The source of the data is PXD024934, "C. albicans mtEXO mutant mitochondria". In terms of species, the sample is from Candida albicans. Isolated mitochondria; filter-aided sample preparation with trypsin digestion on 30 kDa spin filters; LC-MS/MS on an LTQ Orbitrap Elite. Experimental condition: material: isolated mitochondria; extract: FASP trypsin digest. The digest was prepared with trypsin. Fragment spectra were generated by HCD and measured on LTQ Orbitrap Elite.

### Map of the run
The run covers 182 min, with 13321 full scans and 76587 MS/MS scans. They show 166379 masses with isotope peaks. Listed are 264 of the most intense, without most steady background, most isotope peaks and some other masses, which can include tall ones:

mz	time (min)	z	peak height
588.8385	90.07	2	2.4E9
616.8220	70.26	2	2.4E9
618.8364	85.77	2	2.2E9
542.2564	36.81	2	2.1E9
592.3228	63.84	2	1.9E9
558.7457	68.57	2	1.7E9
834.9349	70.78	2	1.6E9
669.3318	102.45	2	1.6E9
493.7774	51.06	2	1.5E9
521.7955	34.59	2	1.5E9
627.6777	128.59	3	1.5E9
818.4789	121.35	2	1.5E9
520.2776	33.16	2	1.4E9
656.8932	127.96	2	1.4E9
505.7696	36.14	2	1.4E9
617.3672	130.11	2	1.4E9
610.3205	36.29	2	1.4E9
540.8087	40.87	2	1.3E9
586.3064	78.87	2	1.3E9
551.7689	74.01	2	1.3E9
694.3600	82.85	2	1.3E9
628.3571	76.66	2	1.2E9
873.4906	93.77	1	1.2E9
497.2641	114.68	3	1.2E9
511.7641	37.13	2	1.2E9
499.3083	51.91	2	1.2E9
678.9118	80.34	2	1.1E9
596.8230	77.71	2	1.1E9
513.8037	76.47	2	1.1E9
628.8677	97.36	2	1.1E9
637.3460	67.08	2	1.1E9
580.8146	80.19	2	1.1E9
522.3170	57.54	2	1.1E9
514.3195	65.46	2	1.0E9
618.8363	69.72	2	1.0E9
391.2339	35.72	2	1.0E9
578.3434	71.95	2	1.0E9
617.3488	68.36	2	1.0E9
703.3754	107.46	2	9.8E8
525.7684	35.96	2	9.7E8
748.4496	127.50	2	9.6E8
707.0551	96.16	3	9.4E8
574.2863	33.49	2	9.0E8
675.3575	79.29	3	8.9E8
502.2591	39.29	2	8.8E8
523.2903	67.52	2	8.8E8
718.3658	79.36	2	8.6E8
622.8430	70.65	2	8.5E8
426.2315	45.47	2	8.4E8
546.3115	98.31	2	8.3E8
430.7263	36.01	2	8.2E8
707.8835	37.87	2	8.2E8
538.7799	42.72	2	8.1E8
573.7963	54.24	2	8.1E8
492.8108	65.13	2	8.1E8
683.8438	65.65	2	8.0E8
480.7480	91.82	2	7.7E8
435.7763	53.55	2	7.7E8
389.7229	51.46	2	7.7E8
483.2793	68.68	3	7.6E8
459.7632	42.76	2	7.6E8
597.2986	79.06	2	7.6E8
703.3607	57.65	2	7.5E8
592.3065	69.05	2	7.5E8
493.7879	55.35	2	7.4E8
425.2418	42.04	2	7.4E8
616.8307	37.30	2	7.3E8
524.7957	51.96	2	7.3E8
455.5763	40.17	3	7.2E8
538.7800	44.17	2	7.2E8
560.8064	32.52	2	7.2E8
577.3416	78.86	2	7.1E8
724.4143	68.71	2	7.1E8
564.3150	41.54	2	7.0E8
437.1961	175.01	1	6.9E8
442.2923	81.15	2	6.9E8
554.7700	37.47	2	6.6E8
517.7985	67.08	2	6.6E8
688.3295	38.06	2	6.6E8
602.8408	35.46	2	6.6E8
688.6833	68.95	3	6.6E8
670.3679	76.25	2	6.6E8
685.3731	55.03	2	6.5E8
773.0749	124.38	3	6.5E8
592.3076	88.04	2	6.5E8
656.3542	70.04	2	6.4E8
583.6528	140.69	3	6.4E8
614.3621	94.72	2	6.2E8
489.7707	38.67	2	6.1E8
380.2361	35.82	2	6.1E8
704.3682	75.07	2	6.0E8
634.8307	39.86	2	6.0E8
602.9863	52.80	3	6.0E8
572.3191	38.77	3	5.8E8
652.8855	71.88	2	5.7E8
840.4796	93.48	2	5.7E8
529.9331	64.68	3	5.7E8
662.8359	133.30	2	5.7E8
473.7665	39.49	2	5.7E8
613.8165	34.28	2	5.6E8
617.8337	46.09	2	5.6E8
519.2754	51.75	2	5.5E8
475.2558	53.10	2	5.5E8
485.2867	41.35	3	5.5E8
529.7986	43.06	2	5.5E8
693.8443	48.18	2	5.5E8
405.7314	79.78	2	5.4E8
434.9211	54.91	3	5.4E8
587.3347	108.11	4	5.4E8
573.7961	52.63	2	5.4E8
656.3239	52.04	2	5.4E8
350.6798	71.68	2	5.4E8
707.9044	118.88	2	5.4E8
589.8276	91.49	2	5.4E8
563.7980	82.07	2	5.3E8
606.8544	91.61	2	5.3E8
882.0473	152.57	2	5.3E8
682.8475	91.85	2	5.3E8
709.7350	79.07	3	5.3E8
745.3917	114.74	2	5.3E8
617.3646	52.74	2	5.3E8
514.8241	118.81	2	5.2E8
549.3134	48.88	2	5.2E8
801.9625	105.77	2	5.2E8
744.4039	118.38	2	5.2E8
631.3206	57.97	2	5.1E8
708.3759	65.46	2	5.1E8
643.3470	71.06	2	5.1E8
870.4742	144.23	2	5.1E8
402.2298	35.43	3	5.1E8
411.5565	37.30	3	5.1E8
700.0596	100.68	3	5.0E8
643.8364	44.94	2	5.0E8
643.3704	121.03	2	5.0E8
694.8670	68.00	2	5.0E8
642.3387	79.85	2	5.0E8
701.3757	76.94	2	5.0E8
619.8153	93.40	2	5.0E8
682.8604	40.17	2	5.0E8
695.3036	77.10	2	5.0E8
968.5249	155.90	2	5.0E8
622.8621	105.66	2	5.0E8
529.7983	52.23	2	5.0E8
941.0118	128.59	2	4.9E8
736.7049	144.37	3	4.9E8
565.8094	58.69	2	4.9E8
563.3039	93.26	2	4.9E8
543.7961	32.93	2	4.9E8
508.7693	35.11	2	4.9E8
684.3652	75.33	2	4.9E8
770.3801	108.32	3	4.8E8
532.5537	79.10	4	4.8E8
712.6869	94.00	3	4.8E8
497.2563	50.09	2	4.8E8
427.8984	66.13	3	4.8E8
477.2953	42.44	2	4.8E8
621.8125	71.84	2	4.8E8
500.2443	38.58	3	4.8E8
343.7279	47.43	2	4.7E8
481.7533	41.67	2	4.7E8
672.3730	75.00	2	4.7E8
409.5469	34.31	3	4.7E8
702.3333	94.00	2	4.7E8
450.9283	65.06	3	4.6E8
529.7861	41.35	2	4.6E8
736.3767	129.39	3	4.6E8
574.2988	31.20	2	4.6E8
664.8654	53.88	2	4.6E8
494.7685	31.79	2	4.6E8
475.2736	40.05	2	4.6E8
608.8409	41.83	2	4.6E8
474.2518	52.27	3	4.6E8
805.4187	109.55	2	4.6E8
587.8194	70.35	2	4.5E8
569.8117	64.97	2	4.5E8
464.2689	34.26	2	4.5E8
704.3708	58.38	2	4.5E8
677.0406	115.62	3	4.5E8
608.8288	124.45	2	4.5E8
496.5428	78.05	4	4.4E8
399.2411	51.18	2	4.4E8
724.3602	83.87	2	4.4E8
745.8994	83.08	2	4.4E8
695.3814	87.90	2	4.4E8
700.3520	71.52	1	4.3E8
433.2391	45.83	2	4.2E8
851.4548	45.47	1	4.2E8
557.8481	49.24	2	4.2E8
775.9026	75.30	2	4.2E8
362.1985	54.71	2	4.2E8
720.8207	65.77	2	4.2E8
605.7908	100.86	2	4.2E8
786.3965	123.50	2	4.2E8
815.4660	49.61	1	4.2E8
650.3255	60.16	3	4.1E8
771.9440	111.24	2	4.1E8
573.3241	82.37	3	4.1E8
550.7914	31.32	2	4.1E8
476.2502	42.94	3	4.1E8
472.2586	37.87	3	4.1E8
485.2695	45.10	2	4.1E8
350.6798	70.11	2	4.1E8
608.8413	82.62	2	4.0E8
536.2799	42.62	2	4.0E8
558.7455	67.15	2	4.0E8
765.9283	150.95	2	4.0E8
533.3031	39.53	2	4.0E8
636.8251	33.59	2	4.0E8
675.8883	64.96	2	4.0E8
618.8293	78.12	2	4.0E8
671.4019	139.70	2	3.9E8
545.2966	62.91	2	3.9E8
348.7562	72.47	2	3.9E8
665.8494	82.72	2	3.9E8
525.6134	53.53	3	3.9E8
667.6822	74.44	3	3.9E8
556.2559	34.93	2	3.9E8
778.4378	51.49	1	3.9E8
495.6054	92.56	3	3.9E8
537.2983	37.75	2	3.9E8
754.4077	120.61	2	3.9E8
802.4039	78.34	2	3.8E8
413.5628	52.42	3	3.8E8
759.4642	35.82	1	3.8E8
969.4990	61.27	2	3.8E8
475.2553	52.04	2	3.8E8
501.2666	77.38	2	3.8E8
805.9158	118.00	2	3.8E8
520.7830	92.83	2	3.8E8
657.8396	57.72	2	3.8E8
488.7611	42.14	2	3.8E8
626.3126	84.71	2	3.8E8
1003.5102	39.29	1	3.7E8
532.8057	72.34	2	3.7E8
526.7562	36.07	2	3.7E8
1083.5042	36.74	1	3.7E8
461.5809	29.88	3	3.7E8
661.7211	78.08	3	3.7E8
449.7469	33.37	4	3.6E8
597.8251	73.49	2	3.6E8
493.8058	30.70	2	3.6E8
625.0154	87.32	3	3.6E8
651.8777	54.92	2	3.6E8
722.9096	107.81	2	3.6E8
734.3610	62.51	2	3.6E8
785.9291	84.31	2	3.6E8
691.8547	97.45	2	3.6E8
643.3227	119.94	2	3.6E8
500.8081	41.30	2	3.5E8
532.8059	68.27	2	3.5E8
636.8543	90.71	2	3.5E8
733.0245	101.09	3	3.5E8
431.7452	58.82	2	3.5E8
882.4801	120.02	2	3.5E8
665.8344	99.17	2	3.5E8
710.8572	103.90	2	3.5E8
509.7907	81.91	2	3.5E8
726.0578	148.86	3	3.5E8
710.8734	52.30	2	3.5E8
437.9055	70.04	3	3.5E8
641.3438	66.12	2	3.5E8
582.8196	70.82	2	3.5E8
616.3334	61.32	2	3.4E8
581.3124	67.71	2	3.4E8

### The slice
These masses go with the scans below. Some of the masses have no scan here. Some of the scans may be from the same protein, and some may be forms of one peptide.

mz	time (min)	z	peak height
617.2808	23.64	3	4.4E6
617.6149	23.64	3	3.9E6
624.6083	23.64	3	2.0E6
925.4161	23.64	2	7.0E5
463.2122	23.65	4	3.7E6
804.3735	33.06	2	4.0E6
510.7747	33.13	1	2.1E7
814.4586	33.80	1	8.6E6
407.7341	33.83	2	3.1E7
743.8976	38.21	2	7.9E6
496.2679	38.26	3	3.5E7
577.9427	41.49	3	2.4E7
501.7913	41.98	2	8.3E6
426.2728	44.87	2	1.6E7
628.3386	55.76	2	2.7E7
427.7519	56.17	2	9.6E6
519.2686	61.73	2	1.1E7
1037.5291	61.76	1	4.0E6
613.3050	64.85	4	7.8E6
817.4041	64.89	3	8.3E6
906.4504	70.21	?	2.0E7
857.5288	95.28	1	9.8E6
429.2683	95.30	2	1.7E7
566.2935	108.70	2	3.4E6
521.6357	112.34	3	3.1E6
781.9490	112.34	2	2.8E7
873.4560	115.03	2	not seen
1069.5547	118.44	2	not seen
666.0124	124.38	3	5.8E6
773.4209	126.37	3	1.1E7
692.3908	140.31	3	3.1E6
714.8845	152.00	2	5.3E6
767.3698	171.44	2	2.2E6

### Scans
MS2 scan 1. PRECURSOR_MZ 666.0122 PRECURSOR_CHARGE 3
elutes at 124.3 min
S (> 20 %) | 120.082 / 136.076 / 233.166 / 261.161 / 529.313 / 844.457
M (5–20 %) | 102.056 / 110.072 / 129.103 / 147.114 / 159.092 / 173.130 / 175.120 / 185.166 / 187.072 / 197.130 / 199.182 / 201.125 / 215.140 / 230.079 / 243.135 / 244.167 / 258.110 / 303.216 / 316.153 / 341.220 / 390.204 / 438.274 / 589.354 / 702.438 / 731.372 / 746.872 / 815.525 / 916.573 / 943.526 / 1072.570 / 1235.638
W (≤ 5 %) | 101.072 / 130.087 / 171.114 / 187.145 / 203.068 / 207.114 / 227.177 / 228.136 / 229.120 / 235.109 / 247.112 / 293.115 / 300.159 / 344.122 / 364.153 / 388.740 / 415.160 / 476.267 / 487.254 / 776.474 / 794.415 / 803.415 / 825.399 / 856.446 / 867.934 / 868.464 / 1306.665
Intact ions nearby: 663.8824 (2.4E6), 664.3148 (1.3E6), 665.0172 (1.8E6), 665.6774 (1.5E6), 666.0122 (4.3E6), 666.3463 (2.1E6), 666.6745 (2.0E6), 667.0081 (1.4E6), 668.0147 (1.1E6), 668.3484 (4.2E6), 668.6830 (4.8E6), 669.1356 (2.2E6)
Fragment ions: 175.120: y1, 303.216: y2, 529.313: y4, 731.372: y6, 844.457: y7, 943.526: y8, 1072.570: y9, 1235.638: y10, 1306.665: y11, 746.872: y13^2, 803.415: y14^2, 867.934: y15^2, 261.161: b2, 390.204: b3, 794.415: y14-H2O^2, 233.166: a2, 171.114: internal IG, 173.130: internal LS-CO, 187.072: internal GE, 201.125: internal LS, 203.068: internal SD, 207.114: internal AY-CO, 215.140: internal LE-CO, 229.120: internal EV, 235.109: internal AY, 243.135: internal LE, 258.110: internal GEA, 293.115: internal YE, 300.159: internal EIG, 316.153: internal LSD, 364.153: internal EAY, 102.056: E immonium, 120.082: F immonium, 136.076: Y immonium
Candidate: FLEIGEAYEVLSDPEKR picked at isotope +1
P(correct): 0.99

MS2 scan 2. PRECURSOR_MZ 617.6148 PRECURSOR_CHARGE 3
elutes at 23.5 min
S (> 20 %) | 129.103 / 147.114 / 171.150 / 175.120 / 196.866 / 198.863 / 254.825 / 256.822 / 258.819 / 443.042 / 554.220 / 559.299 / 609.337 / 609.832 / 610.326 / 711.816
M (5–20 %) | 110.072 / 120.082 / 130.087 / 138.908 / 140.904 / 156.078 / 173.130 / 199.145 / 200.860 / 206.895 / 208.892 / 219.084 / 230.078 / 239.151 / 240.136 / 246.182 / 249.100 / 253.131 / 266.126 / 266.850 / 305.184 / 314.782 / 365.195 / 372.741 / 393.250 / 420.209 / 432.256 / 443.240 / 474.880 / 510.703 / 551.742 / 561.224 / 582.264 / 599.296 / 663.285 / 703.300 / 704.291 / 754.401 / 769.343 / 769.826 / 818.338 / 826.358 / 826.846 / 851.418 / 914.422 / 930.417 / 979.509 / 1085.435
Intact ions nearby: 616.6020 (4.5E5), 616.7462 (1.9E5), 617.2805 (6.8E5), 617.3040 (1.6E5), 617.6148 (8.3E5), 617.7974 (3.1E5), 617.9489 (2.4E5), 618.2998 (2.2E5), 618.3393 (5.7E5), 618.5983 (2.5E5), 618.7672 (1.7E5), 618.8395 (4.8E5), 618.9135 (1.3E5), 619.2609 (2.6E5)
Fragment ions: 175.120: y1, 432.256: y4, 754.401: y7, 914.422: y8, 663.285: y11^2, 711.816: y12^2, 769.343: y13^2, 826.358: y14^2, 199.145: b2, 703.300: y12-NH3^2, 171.150: a2, 110.072: H immonium
Candidate: VVNDPC[Carbamidomethyl]NHC[Carbamidomethyl]HGQGISR picked at isotope +1
P(correct): 0.90

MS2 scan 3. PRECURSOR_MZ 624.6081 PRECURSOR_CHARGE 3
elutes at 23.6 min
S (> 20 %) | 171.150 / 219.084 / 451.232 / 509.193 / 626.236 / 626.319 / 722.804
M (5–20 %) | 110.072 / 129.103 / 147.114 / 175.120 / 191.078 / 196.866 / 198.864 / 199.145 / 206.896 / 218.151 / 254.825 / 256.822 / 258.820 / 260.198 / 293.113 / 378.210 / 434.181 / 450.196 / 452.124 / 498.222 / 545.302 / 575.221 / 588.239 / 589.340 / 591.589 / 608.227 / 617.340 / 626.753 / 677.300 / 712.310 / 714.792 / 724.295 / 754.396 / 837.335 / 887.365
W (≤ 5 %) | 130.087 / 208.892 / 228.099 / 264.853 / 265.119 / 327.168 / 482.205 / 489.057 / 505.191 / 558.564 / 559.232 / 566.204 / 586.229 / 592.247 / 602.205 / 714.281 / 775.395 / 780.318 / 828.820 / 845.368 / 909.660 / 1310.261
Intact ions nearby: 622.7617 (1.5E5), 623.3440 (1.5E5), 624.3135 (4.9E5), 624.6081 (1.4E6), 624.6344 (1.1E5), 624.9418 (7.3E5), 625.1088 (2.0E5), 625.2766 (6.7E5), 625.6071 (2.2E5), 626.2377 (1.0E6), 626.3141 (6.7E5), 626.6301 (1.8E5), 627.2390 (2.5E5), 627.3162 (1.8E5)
Fragment ions: 175.120: y1, 617.340: y6, 754.396: y7, 780.318: y13^2, 837.335: y14^2, 558.564: y14^3, 591.589: y15^3, 199.145: b2, 450.196: b4, 828.820: y14-NH3^2, 171.150: a2, 110.072: H immonium
Candidate: VVNDPC[Carbamidomethyl]NHC[Carbamidomethyl]HGQGISR, carrying a sodium ion in place of a proton (+21.982 Da) at an undetermined site
P(correct): 0.40

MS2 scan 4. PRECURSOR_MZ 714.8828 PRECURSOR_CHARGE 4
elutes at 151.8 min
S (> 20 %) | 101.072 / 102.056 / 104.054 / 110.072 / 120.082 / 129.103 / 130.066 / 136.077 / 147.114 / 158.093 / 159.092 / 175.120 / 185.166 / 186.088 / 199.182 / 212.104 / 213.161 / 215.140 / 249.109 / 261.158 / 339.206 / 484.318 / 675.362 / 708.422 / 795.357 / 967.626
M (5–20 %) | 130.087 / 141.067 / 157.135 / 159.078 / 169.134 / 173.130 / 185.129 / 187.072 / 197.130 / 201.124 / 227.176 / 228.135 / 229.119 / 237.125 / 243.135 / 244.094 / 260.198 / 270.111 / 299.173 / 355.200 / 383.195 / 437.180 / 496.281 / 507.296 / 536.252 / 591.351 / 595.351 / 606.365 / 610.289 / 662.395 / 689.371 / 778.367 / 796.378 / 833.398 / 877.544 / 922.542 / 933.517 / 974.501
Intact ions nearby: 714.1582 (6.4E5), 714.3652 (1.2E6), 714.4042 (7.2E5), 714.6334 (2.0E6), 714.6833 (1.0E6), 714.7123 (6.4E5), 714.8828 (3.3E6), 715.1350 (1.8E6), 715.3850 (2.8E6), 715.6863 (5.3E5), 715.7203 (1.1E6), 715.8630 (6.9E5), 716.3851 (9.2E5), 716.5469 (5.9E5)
Fragment ions: 147.114: y1, 260.198: y2, 967.626: y9, 484.318: y9^2, 437.180: b4, 536.252: b5, 778.367: b7, 795.357: b15^2, 129.103: y1-H2O, 130.087: y1-NH3, 244.094: internal GEG, 270.111: internal PGD, 383.195: internal IPGD, 496.281: internal PGDLI, 595.351: internal PGDLIV, 102.056: E immonium, 110.072: H immonium, 159.092: W immonium
Candidate: DSPHVLEGEGDKNPNWIPGDLIVLLK picked at isotope +1
P(correct): 0.85

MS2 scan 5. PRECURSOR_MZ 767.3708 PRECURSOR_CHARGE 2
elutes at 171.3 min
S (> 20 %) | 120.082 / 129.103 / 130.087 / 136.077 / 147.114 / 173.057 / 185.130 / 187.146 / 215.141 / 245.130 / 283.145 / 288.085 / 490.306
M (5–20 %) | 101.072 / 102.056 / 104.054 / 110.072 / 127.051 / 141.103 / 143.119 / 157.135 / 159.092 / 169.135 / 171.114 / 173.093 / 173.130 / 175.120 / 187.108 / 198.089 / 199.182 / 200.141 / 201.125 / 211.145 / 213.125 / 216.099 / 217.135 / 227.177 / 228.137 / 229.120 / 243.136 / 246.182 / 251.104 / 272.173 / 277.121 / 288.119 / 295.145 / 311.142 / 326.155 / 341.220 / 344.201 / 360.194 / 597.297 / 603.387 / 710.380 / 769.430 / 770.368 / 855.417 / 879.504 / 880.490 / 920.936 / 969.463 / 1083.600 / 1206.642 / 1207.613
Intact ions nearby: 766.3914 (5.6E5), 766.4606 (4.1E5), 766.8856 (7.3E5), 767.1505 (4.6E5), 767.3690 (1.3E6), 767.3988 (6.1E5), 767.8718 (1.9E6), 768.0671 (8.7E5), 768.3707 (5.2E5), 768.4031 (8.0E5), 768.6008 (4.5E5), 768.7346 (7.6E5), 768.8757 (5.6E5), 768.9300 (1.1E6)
Fragment ions: 147.114: y1, 246.182: y2, 490.306: y4, 603.387: y5, 879.504: y7, 1083.600: y9, 173.057: b2, 288.085: b3, 129.103: y1-H2O, 130.087: y1-NH3, 211.145: internal LP, 215.141: internal EL-CO, 217.135: internal PF-CO, 243.136: internal EL, 245.130: internal PF, 277.121: internal FE, 295.145: internal FF, 344.201: internal PFV, 102.056: E immonium, 120.082: F immonium, 136.077: Y immonium
Candidate: N[Deamidated]GDYGFFELPFVK
P(correct): 0.98

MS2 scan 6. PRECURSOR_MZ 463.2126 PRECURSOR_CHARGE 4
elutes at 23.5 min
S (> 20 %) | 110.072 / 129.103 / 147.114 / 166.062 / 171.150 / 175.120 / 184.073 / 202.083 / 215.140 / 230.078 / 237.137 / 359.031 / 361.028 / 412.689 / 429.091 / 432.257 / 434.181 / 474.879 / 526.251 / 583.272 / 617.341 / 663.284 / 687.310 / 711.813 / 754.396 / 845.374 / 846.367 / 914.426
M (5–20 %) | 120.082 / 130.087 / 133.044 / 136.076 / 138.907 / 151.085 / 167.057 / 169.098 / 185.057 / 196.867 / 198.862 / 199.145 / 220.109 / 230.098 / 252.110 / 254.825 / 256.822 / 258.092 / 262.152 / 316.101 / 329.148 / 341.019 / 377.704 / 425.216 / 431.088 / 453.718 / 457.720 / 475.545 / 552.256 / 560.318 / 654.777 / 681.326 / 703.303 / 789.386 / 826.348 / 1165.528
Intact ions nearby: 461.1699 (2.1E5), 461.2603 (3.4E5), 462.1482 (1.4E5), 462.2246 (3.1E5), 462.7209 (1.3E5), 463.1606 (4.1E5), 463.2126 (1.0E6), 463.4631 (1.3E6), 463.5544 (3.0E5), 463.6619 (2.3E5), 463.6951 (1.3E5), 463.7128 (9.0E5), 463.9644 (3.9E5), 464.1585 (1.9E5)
Fragment ions: 175.120: y1, 262.152: y2, 432.257: y4, 560.318: y5, 617.341: y6, 754.396: y7, 377.704: y7^2, 914.426: y8, 457.720: y8^2, 526.251: y9^2, 1165.528: y10, 583.272: y10^2, 663.284: y11^2, 711.813: y12^2, 474.879: y12^3, 826.348: y14^2, 199.145: b2, 654.777: y11-NH3^2, 703.303: y12-NH3^2, 171.150: a2, 202.083: internal ND-CO, 230.078: internal ND, 230.098: internal PC[Carbamidomethyl]-CO, 252.110: internal NH, 258.092: internal PC[Carbamidomethyl], 329.148: internal VND, 110.072: H immonium, 133.044: C(cam) immonium
Candidate: VVNDPC[Carbamidomethyl]NHC[Carbamidomethyl]HGQGISR
P(correct): 0.99

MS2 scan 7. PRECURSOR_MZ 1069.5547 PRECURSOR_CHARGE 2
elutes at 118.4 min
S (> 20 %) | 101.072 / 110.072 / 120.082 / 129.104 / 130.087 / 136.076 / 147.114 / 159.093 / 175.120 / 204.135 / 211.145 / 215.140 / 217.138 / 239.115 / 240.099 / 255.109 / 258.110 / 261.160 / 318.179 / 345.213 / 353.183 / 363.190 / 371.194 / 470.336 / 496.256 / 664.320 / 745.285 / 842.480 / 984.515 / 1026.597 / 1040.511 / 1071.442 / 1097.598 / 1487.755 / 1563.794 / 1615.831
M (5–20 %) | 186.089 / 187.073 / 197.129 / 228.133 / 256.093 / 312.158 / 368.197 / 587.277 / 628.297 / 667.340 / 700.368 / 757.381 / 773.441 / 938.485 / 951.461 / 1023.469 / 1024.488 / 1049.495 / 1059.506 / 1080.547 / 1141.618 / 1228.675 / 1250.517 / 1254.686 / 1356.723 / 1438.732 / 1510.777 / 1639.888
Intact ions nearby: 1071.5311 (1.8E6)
Fragment ions: 147.114: y1, 204.135: y2, 318.179: y3, 1040.511: y9, 587.277: b6, 700.368: b7, 757.381: b8, 984.515: b10, 1097.598: b11, 129.104: y1-H2O, 130.087: y1-NH3, 1023.469: y9-NH3, 101.072: Q immonium, 120.082: F immonium, 136.076: Y immonium
Candidate: KGDSAQLGLNIPLSDFYNGK picked at isotope +1
P(correct): 0.90

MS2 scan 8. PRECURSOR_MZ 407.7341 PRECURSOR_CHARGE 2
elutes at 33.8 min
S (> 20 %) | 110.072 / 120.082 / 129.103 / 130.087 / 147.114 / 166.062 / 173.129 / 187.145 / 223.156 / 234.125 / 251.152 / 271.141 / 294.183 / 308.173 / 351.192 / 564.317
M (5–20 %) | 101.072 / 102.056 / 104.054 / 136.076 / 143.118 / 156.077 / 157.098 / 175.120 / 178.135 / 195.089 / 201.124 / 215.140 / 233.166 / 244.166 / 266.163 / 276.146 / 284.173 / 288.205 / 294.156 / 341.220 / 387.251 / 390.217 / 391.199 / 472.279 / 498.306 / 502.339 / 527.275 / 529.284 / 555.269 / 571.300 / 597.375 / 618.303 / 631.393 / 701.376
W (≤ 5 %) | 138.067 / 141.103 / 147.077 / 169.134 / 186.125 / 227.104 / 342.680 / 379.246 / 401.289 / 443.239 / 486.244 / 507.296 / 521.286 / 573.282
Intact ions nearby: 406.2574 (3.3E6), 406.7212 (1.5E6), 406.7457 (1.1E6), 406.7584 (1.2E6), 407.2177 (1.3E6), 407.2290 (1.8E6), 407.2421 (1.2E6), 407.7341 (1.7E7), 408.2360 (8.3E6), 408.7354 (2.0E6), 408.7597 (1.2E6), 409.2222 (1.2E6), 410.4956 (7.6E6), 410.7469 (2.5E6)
Fragment ions: 147.114: y1, 294.183: y2, 507.296: y4, 564.317: y5, 701.376: y6, 351.192: y6^2, 251.152: b2, 308.173: b3, 521.286: b5, 129.103: y1-H2O, 130.087: y1-NH3, 390.217: y3-H2O, 391.199: y3-NH3, 342.680: y6-NH3^2, 223.156: a2, 157.098: internal GV, 195.089: internal HG, 271.141: internal GVN, 294.156: internal HGV, 110.072: H immonium, 120.082: F immonium
Candidate: LHGVNFK
P(correct): 0.95

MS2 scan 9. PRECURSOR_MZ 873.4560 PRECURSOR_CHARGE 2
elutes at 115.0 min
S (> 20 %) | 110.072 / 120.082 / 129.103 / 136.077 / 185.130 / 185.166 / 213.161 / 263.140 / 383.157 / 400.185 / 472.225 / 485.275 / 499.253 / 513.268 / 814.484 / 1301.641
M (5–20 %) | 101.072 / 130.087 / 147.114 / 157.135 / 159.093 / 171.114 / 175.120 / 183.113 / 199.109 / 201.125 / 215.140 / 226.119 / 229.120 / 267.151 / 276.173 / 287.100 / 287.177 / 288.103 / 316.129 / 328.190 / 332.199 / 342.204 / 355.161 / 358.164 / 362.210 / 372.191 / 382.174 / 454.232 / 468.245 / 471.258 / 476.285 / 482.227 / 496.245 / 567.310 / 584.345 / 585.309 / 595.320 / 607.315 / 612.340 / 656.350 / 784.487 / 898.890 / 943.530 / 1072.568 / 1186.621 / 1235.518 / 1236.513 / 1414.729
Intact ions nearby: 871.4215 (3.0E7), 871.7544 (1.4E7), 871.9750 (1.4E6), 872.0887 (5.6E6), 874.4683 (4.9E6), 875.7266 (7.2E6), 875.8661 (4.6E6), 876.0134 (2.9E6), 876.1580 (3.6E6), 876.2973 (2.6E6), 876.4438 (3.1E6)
Fragment ions: 175.120: y1, 476.285: y4, 814.484: y7, 943.530: y8, 1072.568: y9, 1186.621: y10, 1301.641: y11, 1414.729: y12, 185.130: b2, 332.199: b3, 656.350: b6-H2O, 157.135: a2, 355.161: internal EPQ, 468.245: internal EPQL, 101.072: Q immonium, 120.082: F immonium
Candidate: IAFLDNEEPQLTLSR
P(correct): 0.90

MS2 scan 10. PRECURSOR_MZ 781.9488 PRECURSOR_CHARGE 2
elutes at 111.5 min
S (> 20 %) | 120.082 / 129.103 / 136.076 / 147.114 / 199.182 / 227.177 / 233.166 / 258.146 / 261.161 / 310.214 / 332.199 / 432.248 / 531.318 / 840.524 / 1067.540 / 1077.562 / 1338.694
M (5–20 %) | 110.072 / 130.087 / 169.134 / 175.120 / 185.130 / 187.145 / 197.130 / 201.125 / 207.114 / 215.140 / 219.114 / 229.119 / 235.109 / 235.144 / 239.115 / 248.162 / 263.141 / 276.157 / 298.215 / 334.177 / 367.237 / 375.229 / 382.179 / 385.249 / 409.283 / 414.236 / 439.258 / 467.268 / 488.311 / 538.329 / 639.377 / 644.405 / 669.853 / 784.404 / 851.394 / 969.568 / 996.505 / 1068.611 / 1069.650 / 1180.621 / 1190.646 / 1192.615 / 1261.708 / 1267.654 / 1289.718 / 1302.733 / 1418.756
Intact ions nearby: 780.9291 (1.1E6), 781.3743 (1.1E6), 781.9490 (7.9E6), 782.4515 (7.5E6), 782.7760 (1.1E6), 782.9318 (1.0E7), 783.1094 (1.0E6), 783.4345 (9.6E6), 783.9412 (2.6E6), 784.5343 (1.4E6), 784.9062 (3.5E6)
Fragment ions: 147.114: y1, 248.162: y2, 432.248: y4, 531.318: y5, 644.405: y6, 840.524: y8, 969.568: y9, 1302.733: y12, 261.161: b2, 332.199: b3, 129.103: y1-H2O, 130.087: y1-NH3, 414.236: y4-H2O, 233.166: a2, 169.134: internal PV-CO, 197.130: internal PV, 201.125: internal VE-CO, 207.114: internal AY-CO, 219.114: internal FA, 229.119: internal VE, 235.109: internal AY, 235.144: internal YV-CO, 263.141: internal YV, 310.214: internal PVI, 334.177: internal AYV, 382.179: internal FAY, 409.283: internal PVIV, 439.258: internal EPVI, 120.082: F immonium, 136.076: Y immonium
Candidate: LFAYVEPVIVPSTK
P(correct): 0.99

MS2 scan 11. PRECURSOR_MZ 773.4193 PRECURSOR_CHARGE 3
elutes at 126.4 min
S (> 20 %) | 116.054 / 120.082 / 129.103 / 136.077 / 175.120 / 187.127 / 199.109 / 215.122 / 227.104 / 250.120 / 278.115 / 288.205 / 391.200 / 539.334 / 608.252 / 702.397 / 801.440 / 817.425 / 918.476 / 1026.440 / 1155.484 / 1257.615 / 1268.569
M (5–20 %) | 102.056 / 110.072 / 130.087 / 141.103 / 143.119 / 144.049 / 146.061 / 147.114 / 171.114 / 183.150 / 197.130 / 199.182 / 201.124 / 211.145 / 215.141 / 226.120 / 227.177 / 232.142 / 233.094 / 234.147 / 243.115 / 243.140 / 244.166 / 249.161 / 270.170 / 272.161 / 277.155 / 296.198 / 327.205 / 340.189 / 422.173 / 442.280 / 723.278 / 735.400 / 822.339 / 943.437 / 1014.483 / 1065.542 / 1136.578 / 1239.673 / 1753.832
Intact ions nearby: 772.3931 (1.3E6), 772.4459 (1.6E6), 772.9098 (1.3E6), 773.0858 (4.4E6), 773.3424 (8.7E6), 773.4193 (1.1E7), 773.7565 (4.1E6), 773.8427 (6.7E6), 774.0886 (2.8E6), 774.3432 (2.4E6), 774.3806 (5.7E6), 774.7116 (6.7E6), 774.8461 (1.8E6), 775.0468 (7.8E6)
Fragment ions: 147.114: y1, 234.147: y2, 801.440: y7, 1239.673: y10, 211.145: b2, 340.189: b3, 129.103: y1-H2O, 130.087: y1-NH3, 183.150: a2, 296.198: internal PVV, 102.056: E immonium, 120.082: F immonium, 136.077: Y immonium
Candidate: LPEINESPVVFYKPIEDLSK picked at isotope +1
P(correct): 0.85

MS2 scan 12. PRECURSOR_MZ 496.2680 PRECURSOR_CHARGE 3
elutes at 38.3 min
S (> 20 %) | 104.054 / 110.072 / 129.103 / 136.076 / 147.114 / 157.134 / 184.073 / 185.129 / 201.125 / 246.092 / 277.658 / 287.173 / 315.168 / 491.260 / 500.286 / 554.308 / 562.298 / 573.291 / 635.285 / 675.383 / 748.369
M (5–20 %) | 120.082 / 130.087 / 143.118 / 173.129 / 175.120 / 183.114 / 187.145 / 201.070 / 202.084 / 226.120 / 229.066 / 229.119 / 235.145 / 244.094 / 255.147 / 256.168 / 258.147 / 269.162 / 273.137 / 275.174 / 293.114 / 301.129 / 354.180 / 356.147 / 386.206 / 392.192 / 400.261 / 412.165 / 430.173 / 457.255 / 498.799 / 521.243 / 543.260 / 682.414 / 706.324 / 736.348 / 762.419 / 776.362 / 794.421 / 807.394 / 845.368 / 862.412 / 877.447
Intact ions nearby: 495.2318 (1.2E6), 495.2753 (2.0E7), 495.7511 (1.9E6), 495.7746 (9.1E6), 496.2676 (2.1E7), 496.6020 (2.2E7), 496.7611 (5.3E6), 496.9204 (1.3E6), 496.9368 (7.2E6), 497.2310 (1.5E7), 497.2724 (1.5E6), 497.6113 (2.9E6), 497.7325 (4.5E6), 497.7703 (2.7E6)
Fragment ions: 175.120: y1, 457.255: y4, 554.308: y5, 277.658: y5^2, 301.129: b2, 430.173: b3, 543.260: b4, 706.324: b5, 255.147: y2-NH3, 412.165: b3-H2O, 273.137: a2, 110.072: H immonium, 136.076: Y immonium
Candidate: HYEIYVKPGQPR
P(correct): 0.99
Likely interfering peptide: MNLNENMK, charge 2, m/z 497.23; its peaks: 147.114: y1, 246.092: b2, 521.243: y4, 635.285: y5, 748.369: y6, 862.412: y7

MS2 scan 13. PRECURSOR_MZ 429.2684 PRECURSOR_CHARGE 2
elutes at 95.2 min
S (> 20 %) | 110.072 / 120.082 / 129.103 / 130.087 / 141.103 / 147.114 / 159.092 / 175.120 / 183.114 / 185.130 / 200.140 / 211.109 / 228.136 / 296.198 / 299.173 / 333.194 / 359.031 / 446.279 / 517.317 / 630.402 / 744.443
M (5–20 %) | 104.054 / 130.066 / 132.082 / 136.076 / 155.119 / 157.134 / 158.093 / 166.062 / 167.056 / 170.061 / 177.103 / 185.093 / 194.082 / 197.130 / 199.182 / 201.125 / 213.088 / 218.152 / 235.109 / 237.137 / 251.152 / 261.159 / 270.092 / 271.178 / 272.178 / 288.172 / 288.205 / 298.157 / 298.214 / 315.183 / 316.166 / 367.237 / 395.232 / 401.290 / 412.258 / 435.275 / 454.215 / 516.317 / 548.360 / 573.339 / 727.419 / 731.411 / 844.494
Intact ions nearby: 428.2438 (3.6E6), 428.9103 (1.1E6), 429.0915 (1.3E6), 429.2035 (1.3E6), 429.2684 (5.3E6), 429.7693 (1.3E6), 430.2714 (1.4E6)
Fragment ions: 147.114: y1, 333.194: y2, 446.279: y3, 517.317: y4, 630.402: y5, 744.443: y6, 228.136: b2, 412.258: b4, 129.103: y1-H2O, 130.087: y1-NH3, 315.183: y2-H2O, 316.166: y2-NH3, 727.419: y6-NH3, 211.109: b2-NH3, 395.232: b4-NH3, 200.140: a2, 157.134: internal IA-CO, 185.130: internal IA, 298.214: internal IAI, 299.173: internal NIA, 159.092: W immonium
Candidate: LNIAIWK
P(correct): 0.99
Likely interfering peptide: GFVHLSAGDLLR, charge 3, m/z 428.91; its peaks: 175.120: y1, 288.205: y2, 401.290: y3, 516.317: y4, 573.339: y5, 731.411: y7, 844.494: y8

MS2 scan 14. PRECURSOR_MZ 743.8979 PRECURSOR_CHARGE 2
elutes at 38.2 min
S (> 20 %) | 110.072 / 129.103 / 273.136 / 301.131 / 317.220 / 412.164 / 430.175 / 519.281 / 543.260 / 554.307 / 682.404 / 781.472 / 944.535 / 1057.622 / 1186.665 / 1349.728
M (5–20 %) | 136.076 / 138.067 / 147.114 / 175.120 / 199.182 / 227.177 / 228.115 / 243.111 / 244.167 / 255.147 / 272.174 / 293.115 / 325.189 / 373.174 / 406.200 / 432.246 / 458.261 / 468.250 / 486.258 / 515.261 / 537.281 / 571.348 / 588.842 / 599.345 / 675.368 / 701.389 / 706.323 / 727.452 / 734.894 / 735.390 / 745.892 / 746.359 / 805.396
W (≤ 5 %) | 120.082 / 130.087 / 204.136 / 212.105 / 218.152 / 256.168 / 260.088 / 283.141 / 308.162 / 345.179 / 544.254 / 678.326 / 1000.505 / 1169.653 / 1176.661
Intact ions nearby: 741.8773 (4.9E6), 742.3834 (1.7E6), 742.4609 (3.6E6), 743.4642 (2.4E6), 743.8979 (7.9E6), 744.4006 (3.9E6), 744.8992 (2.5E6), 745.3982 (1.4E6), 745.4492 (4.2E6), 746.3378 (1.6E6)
The same neutral mass as scan 12, at another charge and at about the same time. The peaks in common include that scan's b2, b3, b4, b5, y1 and y5.
Fragment ions: 175.120: y1, 272.174: y2, 554.307: y5, 682.404: y6, 781.472: y7, 944.535: y8, 1057.622: y9, 1186.665: y10, 1349.728: y11, 675.368: y11^2, 301.131: b2, 430.175: b3, 543.260: b4, 706.323: b5, 805.396: b6, 255.147: y2-NH3, 537.281: y5-NH3, 412.164: b3-H2O, 273.136: a2, 515.261: a4, 678.326: a5, 734.894: prec-H2O^2, 735.390: prec-NH3^2, 283.141: internal PGQ, 293.115: internal YE, 406.200: internal YEI, 110.072: H immonium, 136.076: Y immonium
Candidate: HYEIYVKPGQPR
P(correct): 0.99

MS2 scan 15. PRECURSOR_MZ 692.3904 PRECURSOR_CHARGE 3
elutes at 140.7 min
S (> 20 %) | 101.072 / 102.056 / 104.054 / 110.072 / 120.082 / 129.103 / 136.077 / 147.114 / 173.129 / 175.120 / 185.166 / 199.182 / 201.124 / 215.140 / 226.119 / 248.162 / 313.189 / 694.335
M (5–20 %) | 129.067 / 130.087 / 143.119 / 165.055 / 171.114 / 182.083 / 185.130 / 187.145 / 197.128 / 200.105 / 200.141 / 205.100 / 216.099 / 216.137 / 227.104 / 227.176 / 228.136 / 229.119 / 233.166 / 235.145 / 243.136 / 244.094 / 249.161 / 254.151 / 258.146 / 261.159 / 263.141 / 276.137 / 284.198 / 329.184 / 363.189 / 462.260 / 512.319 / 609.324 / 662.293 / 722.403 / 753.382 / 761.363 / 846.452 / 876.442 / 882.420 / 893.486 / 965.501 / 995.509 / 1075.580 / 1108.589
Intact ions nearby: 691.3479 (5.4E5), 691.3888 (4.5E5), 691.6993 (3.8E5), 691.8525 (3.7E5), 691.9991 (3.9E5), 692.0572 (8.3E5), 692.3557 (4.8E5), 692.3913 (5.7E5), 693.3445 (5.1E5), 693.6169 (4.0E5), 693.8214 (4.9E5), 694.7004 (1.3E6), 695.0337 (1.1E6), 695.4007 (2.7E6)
Fragment ions: no assignments
Candidate: no reliable match

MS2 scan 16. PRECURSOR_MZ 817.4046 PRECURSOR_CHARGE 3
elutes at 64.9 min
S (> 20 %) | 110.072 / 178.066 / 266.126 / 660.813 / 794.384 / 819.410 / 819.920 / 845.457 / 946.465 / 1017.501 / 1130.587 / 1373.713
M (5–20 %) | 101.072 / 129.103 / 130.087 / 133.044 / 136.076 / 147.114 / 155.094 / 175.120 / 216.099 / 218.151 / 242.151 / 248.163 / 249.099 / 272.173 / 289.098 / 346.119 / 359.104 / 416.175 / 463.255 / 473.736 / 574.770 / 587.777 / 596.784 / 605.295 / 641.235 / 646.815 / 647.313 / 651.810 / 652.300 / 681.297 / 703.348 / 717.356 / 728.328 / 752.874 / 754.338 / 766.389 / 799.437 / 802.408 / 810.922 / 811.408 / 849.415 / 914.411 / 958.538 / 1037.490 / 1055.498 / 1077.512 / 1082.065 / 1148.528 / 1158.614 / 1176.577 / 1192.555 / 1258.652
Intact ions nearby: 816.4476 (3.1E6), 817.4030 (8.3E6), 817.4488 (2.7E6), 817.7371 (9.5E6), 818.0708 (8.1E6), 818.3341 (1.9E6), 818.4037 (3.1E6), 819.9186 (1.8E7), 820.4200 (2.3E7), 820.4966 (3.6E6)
Fragment ions: 175.120: y1, 849.415: y7, 946.465: y8, 473.736: y8^2, 1017.501: y9, 1130.587: y10, 1258.652: y11, 289.098: b2, 346.119: b3, 754.338: b7, 1055.498: b10, 1192.555: b11, 596.784: b11^2, 660.813: b12^2, 717.356: b13^2, 752.874: b14^2, 1037.490: b10-H2O, 587.777: b11-H2O^2, 651.810: b12-H2O^2, 652.300: b12-NH3^2, 133.044: a1, 811.408: prec-H2O^3, 216.099: internal GTG, 242.151: internal QL, 266.126: internal HQ, 101.072: Q immonium, 110.072: H immonium
Candidate: C[Carbamidomethyl]QGTGHITVTHQLAPGMVQQMR
P(correct): 0.99

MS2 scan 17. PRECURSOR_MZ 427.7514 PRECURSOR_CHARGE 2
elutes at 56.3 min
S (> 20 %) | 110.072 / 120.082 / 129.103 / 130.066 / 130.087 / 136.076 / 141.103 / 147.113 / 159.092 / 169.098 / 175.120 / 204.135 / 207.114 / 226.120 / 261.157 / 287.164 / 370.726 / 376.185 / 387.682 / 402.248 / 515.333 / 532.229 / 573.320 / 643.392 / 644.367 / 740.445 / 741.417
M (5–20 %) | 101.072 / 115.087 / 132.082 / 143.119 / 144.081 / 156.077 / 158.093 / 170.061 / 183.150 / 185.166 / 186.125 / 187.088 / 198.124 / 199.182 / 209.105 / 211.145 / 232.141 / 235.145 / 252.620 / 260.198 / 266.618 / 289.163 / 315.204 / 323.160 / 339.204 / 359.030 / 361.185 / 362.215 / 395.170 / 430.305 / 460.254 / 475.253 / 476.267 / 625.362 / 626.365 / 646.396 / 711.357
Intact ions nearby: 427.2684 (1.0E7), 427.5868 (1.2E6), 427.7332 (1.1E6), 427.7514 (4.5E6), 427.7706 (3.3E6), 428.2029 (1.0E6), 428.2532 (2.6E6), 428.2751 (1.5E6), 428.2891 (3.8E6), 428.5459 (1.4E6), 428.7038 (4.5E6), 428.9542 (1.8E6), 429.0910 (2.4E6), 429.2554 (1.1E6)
Fragment ions: 175.120: y1, 476.267: y4, 573.320: y5, 287.164: y5^2, 741.417: y7, 211.145: b2, 158.093: y1-NH3, 183.150: a2
Candidate: IPAPGLMR
P(correct): 0.99
Likely interfering peptide: IPQLINR, charge 2, m/z 427.27; its peaks: 289.163: y2, 339.204: b3, 402.248: y3, 515.333: y4, 643.392: y5, 740.445: y6

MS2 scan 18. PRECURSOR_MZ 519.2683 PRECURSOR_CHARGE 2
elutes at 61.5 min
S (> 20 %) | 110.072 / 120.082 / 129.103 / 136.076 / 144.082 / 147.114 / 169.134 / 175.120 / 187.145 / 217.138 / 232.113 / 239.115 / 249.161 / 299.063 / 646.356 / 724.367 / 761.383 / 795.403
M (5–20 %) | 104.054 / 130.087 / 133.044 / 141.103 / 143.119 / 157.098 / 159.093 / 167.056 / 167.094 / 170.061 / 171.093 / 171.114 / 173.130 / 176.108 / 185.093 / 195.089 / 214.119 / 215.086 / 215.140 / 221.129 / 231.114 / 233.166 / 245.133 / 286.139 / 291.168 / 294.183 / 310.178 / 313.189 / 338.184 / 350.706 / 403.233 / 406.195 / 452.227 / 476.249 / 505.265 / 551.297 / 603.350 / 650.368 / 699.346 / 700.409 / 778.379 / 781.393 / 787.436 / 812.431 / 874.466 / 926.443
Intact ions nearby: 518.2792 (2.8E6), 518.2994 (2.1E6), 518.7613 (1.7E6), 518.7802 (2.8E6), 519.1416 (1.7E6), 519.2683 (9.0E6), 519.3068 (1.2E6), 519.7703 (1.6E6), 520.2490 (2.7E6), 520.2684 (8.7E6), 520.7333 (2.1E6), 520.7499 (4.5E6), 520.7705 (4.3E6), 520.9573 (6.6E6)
Fragment ions: 175.120: y1, 476.249: y4, 646.356: y6, 761.383: y7, 874.466: y8, 249.161: a2, 286.139: internal LDG, 136.076: Y immonium
Candidate: YLDGLTAER
P(correct): 0.85

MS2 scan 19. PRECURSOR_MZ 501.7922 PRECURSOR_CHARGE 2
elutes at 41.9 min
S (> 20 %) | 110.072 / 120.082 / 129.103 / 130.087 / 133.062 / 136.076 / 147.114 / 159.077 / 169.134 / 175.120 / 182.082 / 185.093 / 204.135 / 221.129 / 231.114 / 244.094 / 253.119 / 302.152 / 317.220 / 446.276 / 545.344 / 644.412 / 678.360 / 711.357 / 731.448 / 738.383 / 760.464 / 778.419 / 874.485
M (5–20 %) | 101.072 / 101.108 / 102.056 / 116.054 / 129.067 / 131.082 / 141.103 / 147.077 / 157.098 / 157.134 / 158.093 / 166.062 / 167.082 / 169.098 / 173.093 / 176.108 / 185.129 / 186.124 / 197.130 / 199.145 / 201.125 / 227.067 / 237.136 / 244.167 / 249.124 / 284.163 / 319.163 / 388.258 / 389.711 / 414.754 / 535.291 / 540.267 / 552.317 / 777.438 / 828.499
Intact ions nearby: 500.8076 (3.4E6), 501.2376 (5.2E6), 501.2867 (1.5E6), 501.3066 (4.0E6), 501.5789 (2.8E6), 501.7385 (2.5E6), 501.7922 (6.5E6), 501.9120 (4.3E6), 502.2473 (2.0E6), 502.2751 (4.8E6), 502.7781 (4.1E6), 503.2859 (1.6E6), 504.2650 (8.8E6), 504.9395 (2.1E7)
Fragment ions: 175.120: y1, 678.360: y5, 777.438: y6, 874.485: y7, 158.093: y1-NH3, 101.108: a1, 102.056: E immonium, 120.082: F immonium
Candidate: KPVENFLR
P(correct): 0.99

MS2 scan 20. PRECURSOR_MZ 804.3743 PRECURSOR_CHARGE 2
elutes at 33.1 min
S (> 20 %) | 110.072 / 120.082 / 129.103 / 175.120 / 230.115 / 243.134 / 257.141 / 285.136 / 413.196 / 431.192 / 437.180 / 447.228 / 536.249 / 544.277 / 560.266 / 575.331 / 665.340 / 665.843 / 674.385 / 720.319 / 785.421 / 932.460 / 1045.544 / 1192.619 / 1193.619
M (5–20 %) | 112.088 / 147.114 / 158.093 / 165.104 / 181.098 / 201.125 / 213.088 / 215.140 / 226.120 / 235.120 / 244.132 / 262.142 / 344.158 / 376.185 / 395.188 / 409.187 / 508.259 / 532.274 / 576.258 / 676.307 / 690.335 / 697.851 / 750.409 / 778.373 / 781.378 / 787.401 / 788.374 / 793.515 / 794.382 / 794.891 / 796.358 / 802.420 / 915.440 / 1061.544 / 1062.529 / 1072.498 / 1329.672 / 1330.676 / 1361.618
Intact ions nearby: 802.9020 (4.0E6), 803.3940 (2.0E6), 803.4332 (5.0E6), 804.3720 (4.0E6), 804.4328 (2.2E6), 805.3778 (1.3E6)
Fragment ions: 230.115: y2, 344.158: y3, 1072.498: y10, 437.180: b4, 536.249: b5, 778.373: b7, 213.088: y2-NH3, 409.187: a4, 110.072: H immonium
Candidate: DSPHVLEGEGDKNPN
P(correct): 0.60

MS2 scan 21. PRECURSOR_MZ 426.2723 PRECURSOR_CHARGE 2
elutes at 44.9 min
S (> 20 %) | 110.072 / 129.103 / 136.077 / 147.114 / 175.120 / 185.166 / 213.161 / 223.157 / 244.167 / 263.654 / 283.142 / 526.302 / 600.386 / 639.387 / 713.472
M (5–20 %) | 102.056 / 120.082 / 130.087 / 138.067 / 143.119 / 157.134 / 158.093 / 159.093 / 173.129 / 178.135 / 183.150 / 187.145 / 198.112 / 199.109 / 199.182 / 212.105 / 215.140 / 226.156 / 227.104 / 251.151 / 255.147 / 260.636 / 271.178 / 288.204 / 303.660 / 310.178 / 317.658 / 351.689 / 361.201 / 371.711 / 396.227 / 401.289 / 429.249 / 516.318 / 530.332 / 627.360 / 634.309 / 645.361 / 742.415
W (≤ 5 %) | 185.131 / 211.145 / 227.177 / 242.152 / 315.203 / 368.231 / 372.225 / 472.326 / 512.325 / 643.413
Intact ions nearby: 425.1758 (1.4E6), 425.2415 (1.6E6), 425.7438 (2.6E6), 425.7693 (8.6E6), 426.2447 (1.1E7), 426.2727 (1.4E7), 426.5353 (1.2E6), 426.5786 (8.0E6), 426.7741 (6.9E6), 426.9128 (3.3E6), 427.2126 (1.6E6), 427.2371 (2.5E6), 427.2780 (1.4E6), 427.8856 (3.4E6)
Fragment ions: 147.114: y1, 244.167: y2, 315.203: y3, 372.225: y4, 429.249: y5, 526.302: y6, 263.654: y6^2, 639.387: y7, 213.161: b2, 129.103: y1-H2O, 130.087: y1-NH3, 226.156: y2-H2O, 185.166: a2, 212.105: internal PGG, 283.142: internal PGGA
Candidate: VIIPGGAPK
P(correct): 0.99

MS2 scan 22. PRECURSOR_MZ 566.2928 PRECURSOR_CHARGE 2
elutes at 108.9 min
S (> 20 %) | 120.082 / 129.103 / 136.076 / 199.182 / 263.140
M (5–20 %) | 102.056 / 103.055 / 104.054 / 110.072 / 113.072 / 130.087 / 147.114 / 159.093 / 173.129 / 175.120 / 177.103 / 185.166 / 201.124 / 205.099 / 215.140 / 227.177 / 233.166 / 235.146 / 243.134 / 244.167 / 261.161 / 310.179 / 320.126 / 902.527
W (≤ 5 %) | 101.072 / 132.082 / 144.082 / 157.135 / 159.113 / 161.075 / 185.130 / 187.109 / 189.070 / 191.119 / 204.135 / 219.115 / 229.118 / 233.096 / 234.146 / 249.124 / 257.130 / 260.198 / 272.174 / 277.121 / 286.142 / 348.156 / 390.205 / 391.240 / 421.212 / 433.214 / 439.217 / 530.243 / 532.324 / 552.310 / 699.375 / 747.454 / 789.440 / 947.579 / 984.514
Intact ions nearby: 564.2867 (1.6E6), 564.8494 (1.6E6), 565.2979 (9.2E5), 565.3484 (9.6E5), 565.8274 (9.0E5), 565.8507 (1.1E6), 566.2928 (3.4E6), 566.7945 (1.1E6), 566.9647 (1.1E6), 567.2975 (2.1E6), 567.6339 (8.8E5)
Fragment ions: 147.114: y1, 310.179: y2, 439.217: y3, 552.310: y4, 699.375: y5, 984.514: y8, 205.099: b2, 320.126: b3, 433.214: b4, 129.103: y1-H2O, 130.087: y1-NH3, 421.212: y3-H2O, 177.103: a2, 201.124: internal DL-CO, 215.140: internal IE-CO, 229.118: internal DL, 233.166: internal LF-CO, 243.134: internal IE, 261.161: internal LF, 286.142: internal GDL, 390.205: internal FIE, 102.056: E immonium, 120.082: F immonium, 136.076: Y immonium
Candidate: FGDLFIEYK
P(correct): 0.99

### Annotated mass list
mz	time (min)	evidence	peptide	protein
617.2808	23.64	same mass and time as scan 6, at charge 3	VVNDPC[Carbamidomethyl]NHC[Carbamidomethyl]HGQGISR	DnaJ-related protein SCJ1 (A0A1D8PPM1)
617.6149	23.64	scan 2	VVNDPC[Carbamidomethyl]NHC[Carbamidomethyl]HGQGISR picked at isotope +1	DnaJ-related protein SCJ1 (A0A1D8PPM1)
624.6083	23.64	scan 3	VVNDPC[Carbamidomethyl]NHC[Carbamidomethyl]HGQGISR + a sodium ion in place of a proton (+21.982 Da) (site open) (only a guess)	DnaJ-related protein SCJ1 (A0A1D8PPM1), if the peptide is right
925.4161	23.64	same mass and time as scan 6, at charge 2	VVNDPC[Carbamidomethyl]NHC[Carbamidomethyl]HGQGISR	DnaJ-related protein SCJ1 (A0A1D8PPM1)
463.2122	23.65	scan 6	VVNDPC[Carbamidomethyl]NHC[Carbamidomethyl]HGQGISR	DnaJ-related protein SCJ1 (A0A1D8PPM1)
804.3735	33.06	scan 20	DSPHVLEGEGDKNPN (uncertain)	DnaJ-related protein SCJ1 (A0A1D8PPM1), if the peptide is right
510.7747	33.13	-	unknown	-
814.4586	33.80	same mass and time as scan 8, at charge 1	LHGVNFK	RPL31B
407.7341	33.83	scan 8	LHGVNFK	RPL31B
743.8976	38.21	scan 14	HYEIYVKPGQPR	DnaJ-related protein SCJ1 (A0A1D8PPM1)
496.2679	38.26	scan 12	HYEIYVKPGQPR	DnaJ-related protein SCJ1 (A0A1D8PPM1)
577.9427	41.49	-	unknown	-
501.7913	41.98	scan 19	KPVENFLR	CDC39
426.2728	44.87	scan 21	VIIPGGAPK	DnaJ-related protein SCJ1 (A0A1D8PPM1)
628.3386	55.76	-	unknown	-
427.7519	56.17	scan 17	IPAPGLMR	CDC39
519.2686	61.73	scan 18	YLDGLTAER	-
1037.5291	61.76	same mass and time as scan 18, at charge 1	YLDGLTAER	-
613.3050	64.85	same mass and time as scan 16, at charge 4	C[Carbamidomethyl]QGTGHITVTHQLAPGMVQQMR	DnaJ-related protein SCJ1 (A0A1D8PPM1)
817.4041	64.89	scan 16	C[Carbamidomethyl]QGTGHITVTHQLAPGMVQQMR	DnaJ-related protein SCJ1 (A0A1D8PPM1)
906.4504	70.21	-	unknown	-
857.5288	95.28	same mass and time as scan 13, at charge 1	LNIAIWK	RPL31B
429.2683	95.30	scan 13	LNIAIWK	RPL31B
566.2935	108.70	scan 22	FGDLFIEYK	DnaJ-related protein SCJ1 (A0A1D8PPM1)
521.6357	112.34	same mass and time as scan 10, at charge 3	LFAYVEPVIVPSTK	RPL31B
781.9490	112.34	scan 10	LFAYVEPVIVPSTK	RPL31B
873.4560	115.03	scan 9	IAFLDNEEPQLTLSR	DnaJ-related protein SCJ1 (A0A1D8PPM1)
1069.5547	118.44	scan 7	KGDSAQLGLNIPLSDFYNGK picked at isotope +1	DnaJ-related protein SCJ1 (A0A1D8PPM1)
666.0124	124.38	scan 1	FLEIGEAYEVLSDPEKR picked at isotope +1	DnaJ-related protein SCJ1 (A0A1D8PPM1)
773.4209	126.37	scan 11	LPEINESPVVFYKPIEDLSK picked at isotope +1	CDC39
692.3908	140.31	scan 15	unknown	-
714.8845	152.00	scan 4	DSPHVLEGEGDKNPNWIPGDLIVLLK picked at isotope +1	DnaJ-related protein SCJ1 (A0A1D8PPM1)
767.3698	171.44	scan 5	N[Deamidated]GDYGFFELPFVK	CDC39

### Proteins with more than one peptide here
- Scans 1, 2, 4, 6, 7, 9, 12, 14, 16, 21 and 22: 9 peptides of DnaJ-related protein SCJ1 (CAALFM_C601460CA, A0A1D8PPM1). These scans cover residues 65-81, 132-151, 182-203, 215-230, 234-271, 307-321 and 352-369 of its 384 residues. Scans 3 and 20 may belong here too.
- Scans 5, 11, 17 and 19: 4 peptides of General negative regulator of transcription subunit 1 (CDC39, A0A1D8PQD2). These scans cover residues 1793-1812, 1817-1832 and 1982-1994 of its 2016 residues.
- Scans 8, 10 and 13: 3 peptides of Large ribosomal subunit protein eL31 (RPL31B, A0A1D8PHF5). These scans cover residues 19-25, 54-60 and 88-101 of its 112 residues.